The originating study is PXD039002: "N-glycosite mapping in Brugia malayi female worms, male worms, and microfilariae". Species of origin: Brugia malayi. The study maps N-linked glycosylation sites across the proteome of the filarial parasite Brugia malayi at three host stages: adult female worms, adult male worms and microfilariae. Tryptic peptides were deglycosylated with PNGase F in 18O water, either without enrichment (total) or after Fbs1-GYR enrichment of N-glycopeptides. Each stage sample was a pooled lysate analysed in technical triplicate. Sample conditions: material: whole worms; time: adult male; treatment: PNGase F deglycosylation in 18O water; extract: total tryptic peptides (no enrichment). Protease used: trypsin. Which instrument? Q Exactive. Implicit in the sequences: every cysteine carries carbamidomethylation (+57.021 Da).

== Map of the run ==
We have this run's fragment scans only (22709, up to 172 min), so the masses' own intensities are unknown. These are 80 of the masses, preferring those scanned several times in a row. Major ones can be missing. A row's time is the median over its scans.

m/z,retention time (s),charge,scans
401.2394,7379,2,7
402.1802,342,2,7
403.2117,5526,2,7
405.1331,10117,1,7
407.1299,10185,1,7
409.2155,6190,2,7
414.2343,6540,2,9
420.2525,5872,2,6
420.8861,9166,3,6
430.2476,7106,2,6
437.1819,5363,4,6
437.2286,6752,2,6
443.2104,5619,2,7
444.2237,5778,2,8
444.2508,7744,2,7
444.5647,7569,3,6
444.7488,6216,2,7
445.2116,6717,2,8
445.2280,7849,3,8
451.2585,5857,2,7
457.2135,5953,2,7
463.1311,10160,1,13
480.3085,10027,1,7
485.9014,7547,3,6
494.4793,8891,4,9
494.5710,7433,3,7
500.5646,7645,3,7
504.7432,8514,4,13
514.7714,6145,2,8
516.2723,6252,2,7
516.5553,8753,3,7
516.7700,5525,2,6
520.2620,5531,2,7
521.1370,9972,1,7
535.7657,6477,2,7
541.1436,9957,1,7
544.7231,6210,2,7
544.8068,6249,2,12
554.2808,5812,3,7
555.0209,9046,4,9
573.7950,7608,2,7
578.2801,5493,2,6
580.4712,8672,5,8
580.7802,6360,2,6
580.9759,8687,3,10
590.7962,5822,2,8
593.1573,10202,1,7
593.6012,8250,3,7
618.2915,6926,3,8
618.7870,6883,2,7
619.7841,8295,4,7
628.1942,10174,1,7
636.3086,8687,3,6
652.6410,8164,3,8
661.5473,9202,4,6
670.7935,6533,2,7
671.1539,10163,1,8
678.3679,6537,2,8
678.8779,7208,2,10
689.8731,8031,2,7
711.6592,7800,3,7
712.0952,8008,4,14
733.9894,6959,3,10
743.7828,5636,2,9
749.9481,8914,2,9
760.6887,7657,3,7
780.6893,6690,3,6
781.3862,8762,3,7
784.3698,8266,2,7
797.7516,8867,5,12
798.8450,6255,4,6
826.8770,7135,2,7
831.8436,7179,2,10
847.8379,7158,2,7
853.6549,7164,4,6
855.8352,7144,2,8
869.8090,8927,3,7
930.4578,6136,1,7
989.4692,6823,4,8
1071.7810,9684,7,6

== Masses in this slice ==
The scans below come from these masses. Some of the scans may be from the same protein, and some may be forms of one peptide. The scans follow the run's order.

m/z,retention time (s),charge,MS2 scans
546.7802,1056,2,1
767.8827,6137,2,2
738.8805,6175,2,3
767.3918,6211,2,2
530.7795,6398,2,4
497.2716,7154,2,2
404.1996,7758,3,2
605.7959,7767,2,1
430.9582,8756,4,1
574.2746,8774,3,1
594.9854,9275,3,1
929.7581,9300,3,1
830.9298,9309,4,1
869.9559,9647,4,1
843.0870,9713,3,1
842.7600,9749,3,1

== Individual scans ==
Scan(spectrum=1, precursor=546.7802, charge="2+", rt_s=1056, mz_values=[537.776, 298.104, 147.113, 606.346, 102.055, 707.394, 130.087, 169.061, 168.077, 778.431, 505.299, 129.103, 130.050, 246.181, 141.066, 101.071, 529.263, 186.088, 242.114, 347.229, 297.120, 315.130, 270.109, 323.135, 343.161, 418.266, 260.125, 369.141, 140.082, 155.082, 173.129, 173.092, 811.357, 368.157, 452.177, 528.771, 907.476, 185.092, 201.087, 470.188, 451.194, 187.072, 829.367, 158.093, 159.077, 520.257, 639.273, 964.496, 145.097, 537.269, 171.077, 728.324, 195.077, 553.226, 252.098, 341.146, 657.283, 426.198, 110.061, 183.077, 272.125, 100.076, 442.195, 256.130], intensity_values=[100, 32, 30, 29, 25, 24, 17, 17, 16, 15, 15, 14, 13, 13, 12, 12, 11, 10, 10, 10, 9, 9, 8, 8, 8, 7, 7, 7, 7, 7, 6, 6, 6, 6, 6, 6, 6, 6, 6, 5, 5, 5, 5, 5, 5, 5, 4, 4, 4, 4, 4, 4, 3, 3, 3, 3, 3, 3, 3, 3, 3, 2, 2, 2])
Likeliest peptide: QGEATTSATVK (99%)
Fragment ions: [(147.113, "y1 +K"), (246.181, "y2 +V"), (347.229, "y3 +T"), (418.266, "y4 +A"), (505.299, "y5 +S"), (606.346, "y6 +T"), (707.394, "y7 +T"), (778.431, "y8 +A"), (907.476, "y9 +E"), (964.496, "y10 +G"), (186.088, "b2 +QG"), (315.130, "b3 +E"), (129.103, "y1-H2O"), (130.087, "y1-NH3"), (168.077, "b2-H2O"), (169.061, "b2-NH3"), (297.120, "b3-H2O"), (298.104, "b3-NH3"), (368.157, "b4-H2O"), (369.141, "b4-NH3"), (470.188, "b5-NH3"), (657.283, "b7-H2O"), (728.324, "b8-H2O"), (829.367, "b9-H2O"), (101.071, "a1"), (158.093, "a2"), (537.776, "precursor-H2O++"), (141.066, "int SA-H2O"), (145.097, "int AT-CO"), (155.082, "int AT-H2O"), (159.077, "int SA"), (173.092, "int AT"), (183.077, "int EA-H2O"), (187.072, "int GE"), (201.087, "int EA"), (242.114, "int TSA-H2O"), (260.125, "int TSA"), (102.055, "E immonium")]

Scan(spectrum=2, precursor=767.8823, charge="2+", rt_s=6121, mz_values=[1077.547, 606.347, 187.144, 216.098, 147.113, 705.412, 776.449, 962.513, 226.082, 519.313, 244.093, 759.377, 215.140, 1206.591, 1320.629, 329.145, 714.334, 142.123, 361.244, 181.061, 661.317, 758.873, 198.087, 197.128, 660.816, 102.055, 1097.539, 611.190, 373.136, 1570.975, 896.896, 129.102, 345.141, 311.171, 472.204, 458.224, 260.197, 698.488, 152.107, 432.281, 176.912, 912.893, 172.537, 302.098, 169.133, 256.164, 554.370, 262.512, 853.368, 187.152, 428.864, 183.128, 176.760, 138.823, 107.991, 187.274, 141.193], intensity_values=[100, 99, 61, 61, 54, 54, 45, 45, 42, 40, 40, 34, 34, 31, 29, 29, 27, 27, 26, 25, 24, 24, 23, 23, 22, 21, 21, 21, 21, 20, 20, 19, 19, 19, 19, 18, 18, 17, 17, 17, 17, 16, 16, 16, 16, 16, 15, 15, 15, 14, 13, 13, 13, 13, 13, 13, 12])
Likeliest peptide: LTNEN[Deamidated]GEAVSSATLK (99%)
Fragment ions: [(147.113, "y1 +K"), (260.197, "y2 +L"), (361.244, "y3 +T"), (432.281, "y4 +A"), (519.313, "y5 +S"), (606.347, "y6 +S"), (705.412, "y7 +V"), (776.449, "y8 +A"), (962.513, "y10 +GE"), (1077.547, "y11 +N[Deamidated]"), (1206.591, "y12 +E"), (1320.629, "y13 +N"), (660.816, "y13++"), (215.140, "b2 +LT"), (458.224, "b4 +NE"), (129.102, "y1-H2O"), (197.128, "b2-H2O"), (311.171, "b3-H2O"), (187.144, "a2"), (758.873, "precursor-H2O++"), (759.377, "precursor-NH3++"), (198.087, "int TN-H2O"), (216.098, "int TN"), (226.082, "int NE-H2O"), (244.093, "int NE"), (302.098, "int EN[Deamidated]G"), (345.141, "int TNE"), (373.136, "int N[Deamidated]GEA"), (102.055, "E immonium"), (661.317, "y13++ isotope")]

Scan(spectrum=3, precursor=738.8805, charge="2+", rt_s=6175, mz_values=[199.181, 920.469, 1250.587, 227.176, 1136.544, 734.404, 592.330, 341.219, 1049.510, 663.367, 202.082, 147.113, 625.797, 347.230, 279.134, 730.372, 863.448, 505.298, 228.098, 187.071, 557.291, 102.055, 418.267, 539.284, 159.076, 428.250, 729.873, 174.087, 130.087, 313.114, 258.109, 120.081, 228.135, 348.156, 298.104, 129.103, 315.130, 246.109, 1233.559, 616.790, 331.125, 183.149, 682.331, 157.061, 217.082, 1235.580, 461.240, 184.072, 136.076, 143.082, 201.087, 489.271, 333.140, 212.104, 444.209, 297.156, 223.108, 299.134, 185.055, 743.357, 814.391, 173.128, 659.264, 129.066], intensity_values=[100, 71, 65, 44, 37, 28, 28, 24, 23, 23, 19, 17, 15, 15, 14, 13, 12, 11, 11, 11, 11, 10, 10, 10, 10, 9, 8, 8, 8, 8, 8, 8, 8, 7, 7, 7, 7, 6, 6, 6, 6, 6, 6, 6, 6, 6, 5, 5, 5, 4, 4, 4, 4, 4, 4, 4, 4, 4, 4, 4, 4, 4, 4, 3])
Likeliest peptide: IINSEGEAASSASIK (99%)
Fragment ions: [(147.113, "y1 +K"), (347.230, "y3 +SI"), (418.267, "y4 +A"), (505.298, "y5 +S"), (592.330, "y6 +S"), (663.367, "y7 +A"), (734.404, "y8 +A"), (863.448, "y9 +E"), (920.469, "y10 +G"), (1049.510, "y11 +E"), (1136.544, "y12 +S"), (1250.587, "y13 +N"), (625.797, "y13++"), (227.176, "b2 +II"), (341.219, "b3 +N"), (428.250, "b4 +S"), (557.291, "b5 +E"), (743.357, "b7 +GE"), (814.391, "b8 +A"), (129.103, "y1-H2O"), (130.087, "y1-NH3"), (1233.559, "y13-NH3"), (616.790, "y13-H2O++"), (539.284, "b5-H2O"), (199.181, "a2"), (729.873, "precursor-H2O++"), (730.372, "precursor-NH3++"), (143.082, "int AA"), (159.076, "int AS"), (174.087, "int NS-CO"), (184.072, "int NS-H2O"), (187.071, "int EG"), (201.087, "int EA"), (202.082, "int NS"), (217.082, "int SE"), (228.098, "int ASS-H2O"), (228.135, "int IN"), (246.109, "int ASS"), (258.109, "int GEA"), (313.114, "int NSE-H2O"), (331.125, "int NSE"), (333.140, "int SSAS"), (444.209, "int INSE"), (102.055, "E immonium")]

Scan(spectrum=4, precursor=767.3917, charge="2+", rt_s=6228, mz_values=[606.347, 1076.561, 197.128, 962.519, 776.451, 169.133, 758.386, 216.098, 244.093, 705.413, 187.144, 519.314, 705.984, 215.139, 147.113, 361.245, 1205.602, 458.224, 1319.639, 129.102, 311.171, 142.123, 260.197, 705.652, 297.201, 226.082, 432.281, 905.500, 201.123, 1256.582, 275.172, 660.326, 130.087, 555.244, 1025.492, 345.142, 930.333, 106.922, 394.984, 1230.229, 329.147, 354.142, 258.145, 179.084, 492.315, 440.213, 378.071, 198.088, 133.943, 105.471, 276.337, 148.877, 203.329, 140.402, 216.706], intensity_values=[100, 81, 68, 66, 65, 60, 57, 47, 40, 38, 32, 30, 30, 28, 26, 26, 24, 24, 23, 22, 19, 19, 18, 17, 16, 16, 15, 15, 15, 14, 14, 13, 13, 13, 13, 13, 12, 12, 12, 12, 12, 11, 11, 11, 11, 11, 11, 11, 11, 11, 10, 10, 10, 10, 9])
Against scan 2, the neutral mass is about 0.98 Da lighter. Recurring here: scan 2's y2, y3, y4, y5, y6, y7, y8 and y10. Moved by the same mass, divided by the ion's charge: scan 2's y11 to 1076.561, y12 to 1205.602, y13 to 1319.639, y13++ to 660.326.
Likeliest peptide: LTNENGEAVSSATLK (99%)
Fragment ions: [(147.113, "y1 +K"), (260.197, "y2 +L"), (361.245, "y3 +T"), (432.281, "y4 +A"), (519.314, "y5 +S"), (606.347, "y6 +S"), (705.413, "y7 +V"), (776.451, "y8 +A"), (905.500, "y9 +E"), (962.519, "y10 +G"), (1076.561, "y11 +N"), (1205.602, "y12 +E"), (1319.639, "y13 +N"), (660.326, "y13++"), (215.139, "b2 +LT"), (458.224, "b4 +NE"), (129.102, "y1-H2O"), (130.087, "y1-NH3"), (197.128, "b2-H2O"), (311.171, "b3-H2O"), (440.213, "b4-H2O"), (555.244, "b5-NH3"), (1256.582, "b13-H2O"), (187.144, "a2"), (758.386, "precursor-H2O++"), (198.088, "int TN-H2O"), (216.098, "int TN"), (226.082, "int NE-H2O"), (244.093, "int NE"), (258.145, "int AVS"), (345.142, "int TNE")]

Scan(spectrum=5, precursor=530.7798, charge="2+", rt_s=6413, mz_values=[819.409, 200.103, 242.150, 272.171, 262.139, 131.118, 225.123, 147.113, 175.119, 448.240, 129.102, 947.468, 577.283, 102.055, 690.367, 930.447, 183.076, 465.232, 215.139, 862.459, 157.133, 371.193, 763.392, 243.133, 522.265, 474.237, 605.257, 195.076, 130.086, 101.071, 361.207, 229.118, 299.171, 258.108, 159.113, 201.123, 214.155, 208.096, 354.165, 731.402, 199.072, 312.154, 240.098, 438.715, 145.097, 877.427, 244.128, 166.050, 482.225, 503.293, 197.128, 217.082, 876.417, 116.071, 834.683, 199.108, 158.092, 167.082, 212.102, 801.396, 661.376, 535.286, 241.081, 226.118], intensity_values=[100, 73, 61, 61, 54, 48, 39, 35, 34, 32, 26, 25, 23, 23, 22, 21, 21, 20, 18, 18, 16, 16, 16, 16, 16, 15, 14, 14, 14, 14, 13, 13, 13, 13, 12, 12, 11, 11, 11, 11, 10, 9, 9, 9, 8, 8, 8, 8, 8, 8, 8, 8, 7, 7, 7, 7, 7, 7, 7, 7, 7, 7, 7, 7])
Likeliest peptide: IQELESVDK (99%)
Fragment ions: [(147.113, "y1 +K"), (262.139, "y2 +D"), (361.207, "y3 +V"), (448.240, "y4 +S"), (577.283, "y5 +E"), (690.367, "y6 +L"), (819.409, "y7 +E"), (947.468, "y8 +Q"), (474.237, "y8++"), (242.150, "b2 +IQ"), (371.193, "b3 +E"), (129.102, "y1-H2O"), (130.086, "y1-NH3"), (244.128, "y2-H2O"), (801.396, "y7-H2O"), (930.447, "y8-NH3"), (465.232, "y8-H2O++"), (225.123, "b2-NH3"), (354.165, "b3-NH3"), (214.155, "a2"), (522.265, "precursor-NH3++"), (199.072, "int ES-H2O"), (215.139, "int EL-CO"), (217.082, "int ES"), (240.098, "int QE-H2O"), (243.133, "int EL"), (258.108, "int QE"), (101.071, "Q immonium"), (102.055, "E immonium")]

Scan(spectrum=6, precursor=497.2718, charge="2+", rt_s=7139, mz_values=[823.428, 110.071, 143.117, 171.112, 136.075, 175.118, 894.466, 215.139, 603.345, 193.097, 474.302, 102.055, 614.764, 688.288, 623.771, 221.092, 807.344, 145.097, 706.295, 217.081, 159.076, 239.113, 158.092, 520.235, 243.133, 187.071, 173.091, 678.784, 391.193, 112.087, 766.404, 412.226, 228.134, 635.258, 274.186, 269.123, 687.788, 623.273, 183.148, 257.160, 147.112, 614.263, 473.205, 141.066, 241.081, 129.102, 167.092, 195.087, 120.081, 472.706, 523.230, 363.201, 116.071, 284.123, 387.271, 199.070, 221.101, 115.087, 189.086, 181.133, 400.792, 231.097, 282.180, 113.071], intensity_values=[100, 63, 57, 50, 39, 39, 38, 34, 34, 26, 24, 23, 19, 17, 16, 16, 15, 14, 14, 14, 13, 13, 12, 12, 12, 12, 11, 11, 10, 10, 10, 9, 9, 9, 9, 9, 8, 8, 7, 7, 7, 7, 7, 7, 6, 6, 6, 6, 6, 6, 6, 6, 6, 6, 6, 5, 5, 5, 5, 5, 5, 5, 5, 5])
Likeliest peptide: VAGYESIVR (99%)
Fragment ions: [(175.118, "y1 +R"), (274.186, "y2 +V"), (387.271, "y3 +I"), (474.302, "y4 +S"), (603.345, "y5 +E"), (766.404, "y6 +Y"), (823.428, "y7 +G"), (894.466, "y8 +A"), (171.112, "b2 +VA"), (228.134, "b3 +G"), (391.193, "b4 +Y"), (520.235, "b5 +E"), (158.092, "y1-NH3"), (257.160, "y2-NH3"), (143.117, "a2"), (363.201, "a4"), (189.086, "int ES-CO"), (193.097, "int GY-CO"), (199.070, "int ES-H2O"), (217.081, "int ES"), (221.092, "int GY"), (102.055, "E immonium"), (112.087, "R-NH3 immonium"), (136.075, "Y immonium")]

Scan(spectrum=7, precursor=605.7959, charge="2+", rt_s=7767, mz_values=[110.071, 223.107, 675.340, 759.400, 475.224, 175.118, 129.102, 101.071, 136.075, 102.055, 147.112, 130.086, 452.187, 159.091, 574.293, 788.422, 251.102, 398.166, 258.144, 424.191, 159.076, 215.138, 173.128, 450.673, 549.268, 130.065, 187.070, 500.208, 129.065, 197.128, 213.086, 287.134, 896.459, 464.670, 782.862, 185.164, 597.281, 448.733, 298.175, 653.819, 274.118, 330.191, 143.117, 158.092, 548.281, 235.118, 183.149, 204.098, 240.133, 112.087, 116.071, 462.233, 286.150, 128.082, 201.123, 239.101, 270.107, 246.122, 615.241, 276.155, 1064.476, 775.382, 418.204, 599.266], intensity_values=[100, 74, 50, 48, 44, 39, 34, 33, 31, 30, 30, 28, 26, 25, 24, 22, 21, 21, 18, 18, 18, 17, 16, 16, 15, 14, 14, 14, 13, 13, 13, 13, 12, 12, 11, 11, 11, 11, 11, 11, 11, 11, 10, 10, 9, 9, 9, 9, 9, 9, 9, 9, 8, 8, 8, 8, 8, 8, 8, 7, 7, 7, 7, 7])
Likeliest peptide: DAQHPISWEK (99%)
Fragment ions: [(147.112, "y1 +K"), (276.155, "y2 +E"), (462.233, "y3 +W"), (549.268, "y4 +S"), (759.400, "y6 +PI"), (896.459, "y7 +H"), (448.733, "y7++"), (548.281, "y9++ +AQ"), (187.070, "b2 +DA"), (452.187, "b4 +QH"), (1064.476, "b9"), (129.102, "y1-H2O"), (130.086, "y1-NH3"), (258.144, "y2-H2O"), (159.076, "a2"), (287.134, "a3"), (424.191, "a4"), (597.281, "precursor-NH3++"), (298.175, "int PIS"), (101.071, "Q immonium"), (102.055, "E immonium"), (110.071, "H immonium"), (159.091, "W immonium")]

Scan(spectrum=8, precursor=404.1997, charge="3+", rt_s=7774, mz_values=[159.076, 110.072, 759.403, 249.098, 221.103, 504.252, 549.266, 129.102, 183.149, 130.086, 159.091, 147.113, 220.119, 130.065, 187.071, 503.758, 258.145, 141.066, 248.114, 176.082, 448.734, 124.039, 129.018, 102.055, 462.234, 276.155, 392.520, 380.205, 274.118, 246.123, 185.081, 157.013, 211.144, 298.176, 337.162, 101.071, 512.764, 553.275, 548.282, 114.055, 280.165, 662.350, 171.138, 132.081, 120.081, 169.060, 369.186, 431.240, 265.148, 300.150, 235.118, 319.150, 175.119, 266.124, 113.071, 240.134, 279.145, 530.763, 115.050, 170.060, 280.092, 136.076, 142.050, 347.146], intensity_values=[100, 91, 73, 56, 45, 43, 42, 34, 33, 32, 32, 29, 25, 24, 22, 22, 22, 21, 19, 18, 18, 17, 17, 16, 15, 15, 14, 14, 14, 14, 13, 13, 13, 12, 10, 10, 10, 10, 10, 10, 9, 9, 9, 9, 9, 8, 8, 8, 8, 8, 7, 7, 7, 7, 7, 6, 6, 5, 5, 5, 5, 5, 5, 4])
Same neutral mass as scan 7, in a different charge state and at about the same time. Shared peaks include scan 7's b2, y1, y2, y3, y4, y6, y7++ and y9++.
Likeliest peptide: DAQHPISWEK (99%)
Fragment ions: [(147.113, "y1 +K"), (276.155, "y2 +E"), (462.234, "y3 +W"), (549.266, "y4 +S"), (662.350, "y5 +I"), (759.403, "y6 +P"), (380.205, "y6++"), (448.734, "y7++ +H"), (512.764, "y8++ +Q"), (548.282, "y9++ +A"), (187.071, "b2 +DA"), (129.102, "y1-H2O"), (130.086, "y1-NH3"), (258.145, "y2-H2O"), (503.758, "y8-H2O++"), (504.252, "y8-NH3++"), (169.060, "b2-H2O"), (159.076, "a2"), (183.149, "int PI-CO"), (211.144, "int PI"), (235.118, "int HP"), (246.123, "int SW-CO"), (266.124, "int QH"), (274.118, "int SW"), (280.165, "int PIS-H2O"), (298.176, "int PIS"), (337.162, "int AQH"), (101.071, "Q immonium"), (102.055, "E immonium"), (110.072, "H immonium"), (159.091, "W immonium")]

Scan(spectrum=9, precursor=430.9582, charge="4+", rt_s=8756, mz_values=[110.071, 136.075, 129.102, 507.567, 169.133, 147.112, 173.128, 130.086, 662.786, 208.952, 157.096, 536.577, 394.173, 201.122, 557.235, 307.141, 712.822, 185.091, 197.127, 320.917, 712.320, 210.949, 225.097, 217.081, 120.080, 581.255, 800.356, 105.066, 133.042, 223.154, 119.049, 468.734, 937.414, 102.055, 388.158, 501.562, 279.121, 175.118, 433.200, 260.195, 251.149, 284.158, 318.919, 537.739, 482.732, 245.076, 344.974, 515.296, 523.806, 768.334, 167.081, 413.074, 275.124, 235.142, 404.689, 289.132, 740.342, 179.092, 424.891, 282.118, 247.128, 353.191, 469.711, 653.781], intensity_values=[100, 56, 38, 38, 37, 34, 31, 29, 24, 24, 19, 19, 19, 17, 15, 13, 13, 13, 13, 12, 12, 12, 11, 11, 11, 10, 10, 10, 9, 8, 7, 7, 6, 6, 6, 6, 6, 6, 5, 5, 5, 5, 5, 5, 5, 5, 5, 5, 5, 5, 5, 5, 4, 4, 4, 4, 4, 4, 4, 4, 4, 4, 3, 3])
Likeliest peptide: ISPVYSHHSGVYSCK (99%)
Fragment ions: [(147.112, "y1 +K"), (307.141, "y2 +C"), (394.173, "y3 +S"), (557.235, "y4 +Y"), (279.121, "y4++"), (800.356, "y7 +SGV"), (937.414, "y8 +H"), (537.739, "y9++ +H"), (581.255, "y10++ +S"), (662.786, "y11++ +Y"), (712.320, "y12++ +V"), (507.567, "y13+++ +P"), (536.577, "y14+++ +S"), (201.122, "b2 +IS"), (129.102, "y1-H2O"), (130.086, "y1-NH3"), (289.132, "y2-H2O"), (653.781, "y11-H2O++"), (173.128, "a2"), (157.096, "int GV"), (167.081, "int SP-H2O"), (169.133, "int PV-CO"), (185.091, "int SP"), (197.127, "int PV"), (225.097, "int SH"), (247.128, "int HH-CO"), (275.124, "int HH"), (282.118, "int HSG"), (284.158, "int SPV"), (388.158, "int YSH"), (110.071, "H immonium"), (133.042, "C(cam) immonium"), (136.075, "Y immonium"), (712.822, "y12++ isotope")]

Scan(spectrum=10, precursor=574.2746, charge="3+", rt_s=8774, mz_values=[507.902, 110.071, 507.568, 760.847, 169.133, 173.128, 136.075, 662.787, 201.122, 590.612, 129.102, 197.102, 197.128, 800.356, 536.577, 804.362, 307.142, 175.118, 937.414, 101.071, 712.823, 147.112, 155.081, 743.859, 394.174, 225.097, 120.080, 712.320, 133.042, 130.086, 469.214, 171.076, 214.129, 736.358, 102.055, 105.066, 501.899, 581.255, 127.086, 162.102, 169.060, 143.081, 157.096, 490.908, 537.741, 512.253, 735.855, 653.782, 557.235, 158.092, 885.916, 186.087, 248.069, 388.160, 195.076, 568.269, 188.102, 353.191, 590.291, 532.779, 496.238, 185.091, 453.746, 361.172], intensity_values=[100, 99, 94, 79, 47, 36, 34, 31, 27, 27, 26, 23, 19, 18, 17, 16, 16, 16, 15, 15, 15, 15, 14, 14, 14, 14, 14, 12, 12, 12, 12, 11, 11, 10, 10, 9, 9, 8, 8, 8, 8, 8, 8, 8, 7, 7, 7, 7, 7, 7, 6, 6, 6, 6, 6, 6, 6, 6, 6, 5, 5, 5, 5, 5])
Same neutral mass as scan 9, at another charge and at about the same time. Shared peaks include that scan's y7, y8, y9++, y10++, y11++, y12++, y13+++ and y14+++.
Likeliest peptide: ISPVYSHHSGVYSCK (99%)
Fragment ions: [(147.112, "y1 +K"), (307.142, "y2 +C"), (394.174, "y3 +S"), (557.235, "y4 +Y"), (800.356, "y7 +SGV"), (937.414, "y8 +H"), (469.214, "y8++"), (537.741, "y9++ +H"), (581.255, "y10++ +S"), (662.787, "y11++ +Y"), (712.320, "y12++ +V"), (760.847, "y13++ +P"), (507.568, "y13+++"), (804.362, "y14++ +S"), (536.577, "y14+++"), (201.122, "b2 +IS"), (129.102, "y1-H2O"), (130.086, "y1-NH3"), (653.782, "y11-H2O++"), (173.128, "a2"), (568.269, "precursor-H2O+++"), (157.096, "int GV"), (169.133, "int PV-CO"), (185.091, "int SP"), (197.102, "int SH-CO"), (197.128, "int PV"), (225.097, "int SH"), (248.069, "int SC"), (388.160, "int YSH"), (110.071, "H immonium"), (133.042, "C(cam) immonium"), (136.075, "Y immonium"), (507.902, "y13+++ isotope"), (712.823, "y12++ isotope")]

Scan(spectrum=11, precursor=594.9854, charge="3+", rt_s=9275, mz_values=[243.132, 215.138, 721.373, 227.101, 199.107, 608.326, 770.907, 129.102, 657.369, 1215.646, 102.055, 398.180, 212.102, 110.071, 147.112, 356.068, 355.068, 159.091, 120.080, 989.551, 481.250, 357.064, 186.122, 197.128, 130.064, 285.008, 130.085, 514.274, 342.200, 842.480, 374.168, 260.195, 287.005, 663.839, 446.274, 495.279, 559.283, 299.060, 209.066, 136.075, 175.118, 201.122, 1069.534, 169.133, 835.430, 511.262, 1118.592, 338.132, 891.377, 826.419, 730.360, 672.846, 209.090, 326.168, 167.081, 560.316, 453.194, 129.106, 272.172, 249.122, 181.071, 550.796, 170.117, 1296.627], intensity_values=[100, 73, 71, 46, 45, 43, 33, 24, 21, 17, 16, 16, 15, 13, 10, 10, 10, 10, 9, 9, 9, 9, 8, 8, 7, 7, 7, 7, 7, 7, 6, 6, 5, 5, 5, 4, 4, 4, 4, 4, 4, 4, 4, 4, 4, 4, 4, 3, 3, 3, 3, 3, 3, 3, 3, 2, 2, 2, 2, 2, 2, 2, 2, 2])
Likeliest peptide: LEVPEPEFGKPNWIK (99%)
Fragment ions: [(147.112, "y1 +K"), (260.195, "y2 +I"), (446.274, "y3 +W"), (560.316, "y4 +N"), (657.369, "y5 +P"), (842.480, "y7 +GK"), (989.551, "y8 +F"), (495.279, "y8++"), (1118.592, "y9 +E"), (1215.646, "y10 +P"), (608.326, "y10++"), (672.846, "y11++ +E"), (721.373, "y12++ +P"), (481.250, "y12+++"), (770.907, "y13++ +V"), (514.274, "y13+++"), (835.430, "y14++ +E"), (243.132, "b2 +LE"), (342.200, "b3 +V"), (129.102, "y1-H2O"), (130.085, "y1-NH3"), (550.796, "y9-H2O++"), (663.839, "y11-H2O++"), (826.419, "y14-H2O++"), (215.138, "a2"), (169.133, "int VP-CO"), (186.122, "int GK"), (197.128, "int VP"), (199.107, "int PE-CO"), (209.090, "int PE-H2O"), (212.102, "int PN"), (227.101, "int PE"), (326.168, "int EVP"), (374.168, "int PEF"), (398.180, "int PNW"), (453.194, "int PEPE"), (511.262, "int PNWI"), (559.283, "int PEFGK"), (102.055, "E immonium"), (120.080, "F immonium"), (159.091, "W immonium")]

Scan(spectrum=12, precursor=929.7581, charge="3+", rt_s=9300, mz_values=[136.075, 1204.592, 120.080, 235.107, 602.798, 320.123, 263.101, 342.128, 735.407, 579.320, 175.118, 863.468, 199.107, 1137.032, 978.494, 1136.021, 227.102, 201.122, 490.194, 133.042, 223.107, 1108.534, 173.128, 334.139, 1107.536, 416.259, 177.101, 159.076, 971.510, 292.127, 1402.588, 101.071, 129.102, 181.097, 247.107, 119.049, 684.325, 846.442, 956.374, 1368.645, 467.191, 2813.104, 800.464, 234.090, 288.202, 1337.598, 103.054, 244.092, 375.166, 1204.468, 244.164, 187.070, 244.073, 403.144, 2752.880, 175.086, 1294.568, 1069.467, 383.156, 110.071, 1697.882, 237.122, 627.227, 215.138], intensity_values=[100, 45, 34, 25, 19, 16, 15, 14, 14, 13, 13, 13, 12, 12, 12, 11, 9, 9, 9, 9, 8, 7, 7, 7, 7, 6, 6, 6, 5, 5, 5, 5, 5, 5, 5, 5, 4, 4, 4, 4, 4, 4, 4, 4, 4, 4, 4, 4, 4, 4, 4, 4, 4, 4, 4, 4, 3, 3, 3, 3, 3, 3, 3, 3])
Likeliest peptide: DFGFCTLDISYTYPEDQGVYQLR (99%)
Fragment ions: [(175.118, "y1 +R"), (288.202, "y2 +L"), (416.259, "y3 +Q"), (579.320, "y4 +Y"), (735.407, "y6 +GV"), (863.468, "y7 +Q"), (978.494, "y8 +D"), (1107.536, "y9 +E"), (1204.592, "y10 +P"), (602.798, "y10++"), (684.325, "y11++ +Y"), (263.101, "b2 +DF"), (320.123, "b3 +G"), (467.191, "b4 +F"), (627.227, "b5 +C"), (956.374, "b8 +TLD"), (1069.467, "b9 +I"), (846.442, "y7-NH3"), (1402.588, "b12-H2O"), (235.107, "a2"), (292.127, "a3"), (173.128, "int IS-CO"), (199.107, "int PE-CO"), (201.122, "int IS"), (215.138, "int TL"), (227.102, "int PE"), (244.092, "int DQ"), (342.128, "int PED"), (375.166, "int CTL"), (490.194, "int CTLD"), (101.071, "Q immonium"), (120.080, "F immonium"), (133.042, "C(cam) immonium"), (136.075, "Y immonium"), (1108.534, "y9 isotope")]

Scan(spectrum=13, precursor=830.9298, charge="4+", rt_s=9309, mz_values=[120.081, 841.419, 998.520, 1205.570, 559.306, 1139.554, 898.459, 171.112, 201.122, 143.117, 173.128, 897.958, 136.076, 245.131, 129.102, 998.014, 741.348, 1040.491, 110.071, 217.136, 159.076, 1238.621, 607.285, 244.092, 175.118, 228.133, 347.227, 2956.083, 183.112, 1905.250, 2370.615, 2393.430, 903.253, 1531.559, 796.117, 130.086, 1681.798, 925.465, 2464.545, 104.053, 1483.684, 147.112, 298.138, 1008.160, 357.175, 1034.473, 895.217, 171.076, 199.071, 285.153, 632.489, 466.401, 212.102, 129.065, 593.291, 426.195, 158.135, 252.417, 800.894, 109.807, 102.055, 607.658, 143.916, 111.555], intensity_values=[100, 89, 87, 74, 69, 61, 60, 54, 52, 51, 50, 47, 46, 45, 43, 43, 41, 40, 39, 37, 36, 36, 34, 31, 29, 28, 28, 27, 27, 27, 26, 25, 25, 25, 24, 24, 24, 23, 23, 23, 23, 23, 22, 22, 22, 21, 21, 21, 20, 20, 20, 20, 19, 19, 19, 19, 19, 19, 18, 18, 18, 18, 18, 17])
Likeliest peptide: AVNEQGAAVTSANISILGADSLVVDTQHPDSLK (90%)
Fragment ions: [(147.112, "y1 +K"), (347.227, "y3 +SL"), (559.306, "y5 +PD"), (925.465, "y8 +TQH"), (1040.491, "y9 +D"), (1139.554, "y10 +V"), (1238.621, "y11 +V"), (841.419, "y16++"), (897.958, "y17++ +L"), (998.014, "y19++ +SI"), (171.112, "b2 +AV"), (285.153, "b3 +N"), (741.348, "b8"), (129.102, "y1-H2O"), (130.086, "y1-NH3"), (143.117, "a2"), (244.092, "int GAD"), (357.175, "int LGAD"), (102.055, "E immonium"), (110.071, "H immonium"), (898.459, "y17++ isotope"), (998.520, "y19++ isotope")]

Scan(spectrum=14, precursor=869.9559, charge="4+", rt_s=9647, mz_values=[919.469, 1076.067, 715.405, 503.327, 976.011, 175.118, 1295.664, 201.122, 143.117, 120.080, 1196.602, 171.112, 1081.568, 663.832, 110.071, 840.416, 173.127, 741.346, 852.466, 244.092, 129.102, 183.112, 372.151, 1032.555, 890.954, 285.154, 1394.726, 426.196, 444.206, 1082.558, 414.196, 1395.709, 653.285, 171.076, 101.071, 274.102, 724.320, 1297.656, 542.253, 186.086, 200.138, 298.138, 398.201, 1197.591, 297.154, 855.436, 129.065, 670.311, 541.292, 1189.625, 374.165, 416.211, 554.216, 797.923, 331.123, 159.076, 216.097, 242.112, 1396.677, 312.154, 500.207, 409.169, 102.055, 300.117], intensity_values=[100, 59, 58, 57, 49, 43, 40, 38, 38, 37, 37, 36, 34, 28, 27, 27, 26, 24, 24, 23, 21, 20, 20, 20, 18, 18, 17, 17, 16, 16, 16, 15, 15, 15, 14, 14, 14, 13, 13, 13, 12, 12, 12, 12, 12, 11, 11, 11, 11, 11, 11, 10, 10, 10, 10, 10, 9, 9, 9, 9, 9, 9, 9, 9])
Relative to scan 13, this peptide measures about 156.10 Da heavier. Recurring here: scan 13's b2, b3 and b8. Moved by the same mass: scan 13's y3 to 503.327 (y4 here), y5 to 715.405 (y6 here), y8 to 1081.568 (y9 here), y9 to 1196.602 (y10 here), y10 to 1295.664 (y11 here).
Likeliest peptide: AVNEQGAAVTSANISILGADSLVVDTQHPDSLKR (99%)
Fragment ions: [(175.118, "y1 +R"), (503.327, "y4 +SLK"), (715.405, "y6 +PD"), (852.466, "y7 +H"), (1081.568, "y9 +TQ"), (541.292, "y9++"), (1196.602, "y10 +D"), (1295.664, "y11 +V"), (1394.726, "y12 +V"), (797.923, "y14++ +SL"), (855.436, "y15++ +D"), (890.954, "y16++ +A"), (919.469, "y17++ +G"), (976.011, "y18++ +L"), (1032.555, "y19++ +I"), (1076.067, "y20++ +S"), (1189.625, "y22++ +NI"), (171.112, "b2 +AV"), (285.154, "b3 +N"), (414.196, "b4 +E"), (542.253, "b5 +Q"), (670.311, "b7 +GA"), (741.346, "b8 +A"), (840.416, "b9 +V"), (200.138, "y3-NH3++"), (653.285, "b7-NH3"), (724.320, "b8-NH3"), (143.117, "a2"), (129.065, "int GA"), (159.076, "int SA"), (173.127, "int VT-CO"), (183.112, "int VT-H2O"), (186.086, "int QG"), (201.122, "int VT"), (216.097, "int NE-CO"), (244.092, "int NE"), (274.102, "int ADS"), (300.117, "int PDS"), (331.123, "int GADS"), (372.151, "int NEQ"), (374.165, "int TSAN"), (444.206, "int VDTQ"), (101.071, "Q immonium"), (102.055, "E immonium"), (110.071, "H immonium")]

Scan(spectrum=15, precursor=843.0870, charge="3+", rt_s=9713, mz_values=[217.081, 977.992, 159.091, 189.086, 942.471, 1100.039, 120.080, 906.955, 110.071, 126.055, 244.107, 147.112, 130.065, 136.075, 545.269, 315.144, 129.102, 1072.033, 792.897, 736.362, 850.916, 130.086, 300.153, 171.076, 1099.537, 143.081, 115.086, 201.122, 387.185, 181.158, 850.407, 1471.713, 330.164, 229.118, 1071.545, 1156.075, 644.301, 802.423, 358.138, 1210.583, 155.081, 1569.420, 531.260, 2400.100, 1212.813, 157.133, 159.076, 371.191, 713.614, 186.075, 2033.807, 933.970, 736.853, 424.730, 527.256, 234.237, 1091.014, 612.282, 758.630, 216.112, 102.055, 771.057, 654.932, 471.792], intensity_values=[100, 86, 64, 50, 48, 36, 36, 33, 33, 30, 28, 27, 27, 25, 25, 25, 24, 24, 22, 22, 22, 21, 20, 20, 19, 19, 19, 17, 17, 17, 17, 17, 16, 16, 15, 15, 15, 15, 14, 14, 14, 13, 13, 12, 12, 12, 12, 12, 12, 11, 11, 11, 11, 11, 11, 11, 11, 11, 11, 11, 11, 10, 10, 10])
Likeliest peptide: SELGWAALDIGGVNPDHN[Deamidated]GVYTLK (75%); SELGWAALDIGGVN[Deamidated]PDHNGVYTLK (10%)
Same sequence; the site is what is uncertain.
Fragment ions for the first candidate: [(147.112, "y1 +K"), (1471.713, "y14"), (736.362, "y14++"), (792.897, "y15++ +I"), (850.407, "y16++ +D"), (906.955, "y17++ +L"), (942.471, "y18++ +A"), (977.992, "y19++ +A"), (1099.537, "y21++ +GW"), (1156.075, "y22++ +L"), (771.057, "y22+++"), (217.081, "b2 +SE"), (330.164, "b3 +L"), (387.185, "b4 +G"), (644.301, "b6 +WA"), (129.102, "y1-H2O"), (130.086, "y1-NH3"), (933.970, "y18-NH3++"), (1091.014, "y21-NH3++"), (189.086, "a2"), (115.086, "int AA-CO"), (143.081, "int AA"), (201.122, "int LD-CO"), (216.112, "int GW-CO"), (229.118, "int LD"), (244.107, "int GW"), (300.153, "int ELG"), (315.144, "int GWA"), (371.191, "int AALD"), (102.055, "E immonium"), (110.071, "H immonium"), (136.075, "Y immonium"), (159.091, "W immonium"), (850.916, "y16++ isotope"), (1100.039, "y21++ isotope")]

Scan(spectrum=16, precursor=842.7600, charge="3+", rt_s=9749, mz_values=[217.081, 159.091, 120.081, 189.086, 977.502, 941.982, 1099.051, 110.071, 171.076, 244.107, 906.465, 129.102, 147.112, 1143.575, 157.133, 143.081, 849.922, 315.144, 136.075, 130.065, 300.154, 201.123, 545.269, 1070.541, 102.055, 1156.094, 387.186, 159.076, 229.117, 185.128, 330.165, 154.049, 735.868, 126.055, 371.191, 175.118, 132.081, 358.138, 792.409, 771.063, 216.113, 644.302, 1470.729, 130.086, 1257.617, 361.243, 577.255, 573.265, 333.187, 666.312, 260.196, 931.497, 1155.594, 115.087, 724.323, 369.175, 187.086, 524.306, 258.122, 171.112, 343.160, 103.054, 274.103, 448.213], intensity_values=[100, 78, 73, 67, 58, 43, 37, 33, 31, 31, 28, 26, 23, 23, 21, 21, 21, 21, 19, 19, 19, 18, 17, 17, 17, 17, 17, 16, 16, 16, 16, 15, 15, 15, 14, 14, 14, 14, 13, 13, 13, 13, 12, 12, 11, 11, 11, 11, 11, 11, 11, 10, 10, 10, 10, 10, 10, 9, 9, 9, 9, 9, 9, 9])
Likeliest peptide: SELGWAALDIGGVNPDHNGVYTLK (99%)
Fragment ions: [(147.112, "y1 +K"), (260.196, "y2 +L"), (361.243, "y3 +T"), (524.306, "y4 +Y"), (931.497, "y8"), (1143.575, "y10 +PD"), (1257.617, "y11 +N"), (1470.729, "y14 +GGV"), (735.868, "y14++"), (792.409, "y15++ +I"), (849.922, "y16++ +D"), (906.465, "y17++ +L"), (941.982, "y18++ +A"), (977.502, "y19++ +A"), (1070.541, "y20++ +W"), (1099.051, "y21++ +G"), (1155.594, "y22++ +L"), (217.081, "b2 +SE"), (330.165, "b3 +L"), (387.186, "b4 +G"), (573.265, "b5 +W"), (644.302, "b6 +A"), (129.102, "y1-H2O"), (130.086, "y1-NH3"), (369.175, "b4-H2O"), (189.086, "a2"), (545.269, "a5"), (115.087, "int AA-CO"), (143.081, "int AA"), (157.133, "int AL-CO"), (171.112, "int LG"), (185.128, "int AL"), (201.123, "int LD-CO"), (216.113, "int GW-CO"), (229.117, "int LD"), (244.107, "int GW"), (258.122, "int WA"), (300.154, "int ELG"), (315.144, "int GWA"), (343.160, "int DIGG"), (371.191, "int AALD"), (102.055, "E immonium"), (110.071, "H immonium"), (136.075, "Y immonium"), (159.091, "W immonium"), (1156.094, "y22++ isotope")]

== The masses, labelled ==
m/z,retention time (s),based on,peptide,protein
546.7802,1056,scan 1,QGEATTSATVK,Bma-ketn-1
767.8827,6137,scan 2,LTNEN[Deamidated]GEAVSSATLK,Bma-ketn-1
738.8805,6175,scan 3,IINSEGEAASSASIK,Bma-ketn-1
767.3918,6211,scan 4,LTNENGEAVSSATLK,Bma-ketn-1
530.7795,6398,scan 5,IQELESVDK,Bma-ketn-1
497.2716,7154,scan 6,VAGYESIVR,Bma-ketn-1
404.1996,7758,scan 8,DAQHPISWEK,Bma-ketn-1
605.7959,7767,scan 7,DAQHPISWEK,Bma-ketn-1
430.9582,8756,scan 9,ISPVYSHHSGVYSCK,Bma-ketn-1
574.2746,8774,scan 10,ISPVYSHHSGVYSCK,Bma-ketn-1
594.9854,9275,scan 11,LEVPEPEFGKPNWIK,Bma-ketn-1
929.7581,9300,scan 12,DFGFCTLDISYTYPEDQGVYQLR,Bma-ketn-1
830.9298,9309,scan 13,AVNEQGAAVTSANISILGADSLVVDTQHPDSLK,Bma-ketn-1
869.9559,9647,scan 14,AVNEQGAAVTSANISILGADSLVVDTQHPDSLKR,Bma-ketn-1
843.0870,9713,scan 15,SELGWAALDIGGVNPDHN[Deamidated]GVYTLK (site uncertain),Bma-ketn-1
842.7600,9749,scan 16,SELGWAALDIGGVNPDHNGVYTLK,Bma-ketn-1

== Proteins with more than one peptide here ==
- Scans 1, 2, 3, 4, 5, 6, 7, 8, 9, 10, 11, 12, 13, 14, 15 and 16: 12 peptides of Prion-like-, putative (Bma-ketn-1, A0A4E9FQM8). These scans cover residues 2657-2714, 2718-2732, 2809-2838, 2913-2951 and 3045-3082 of its 4897 residues.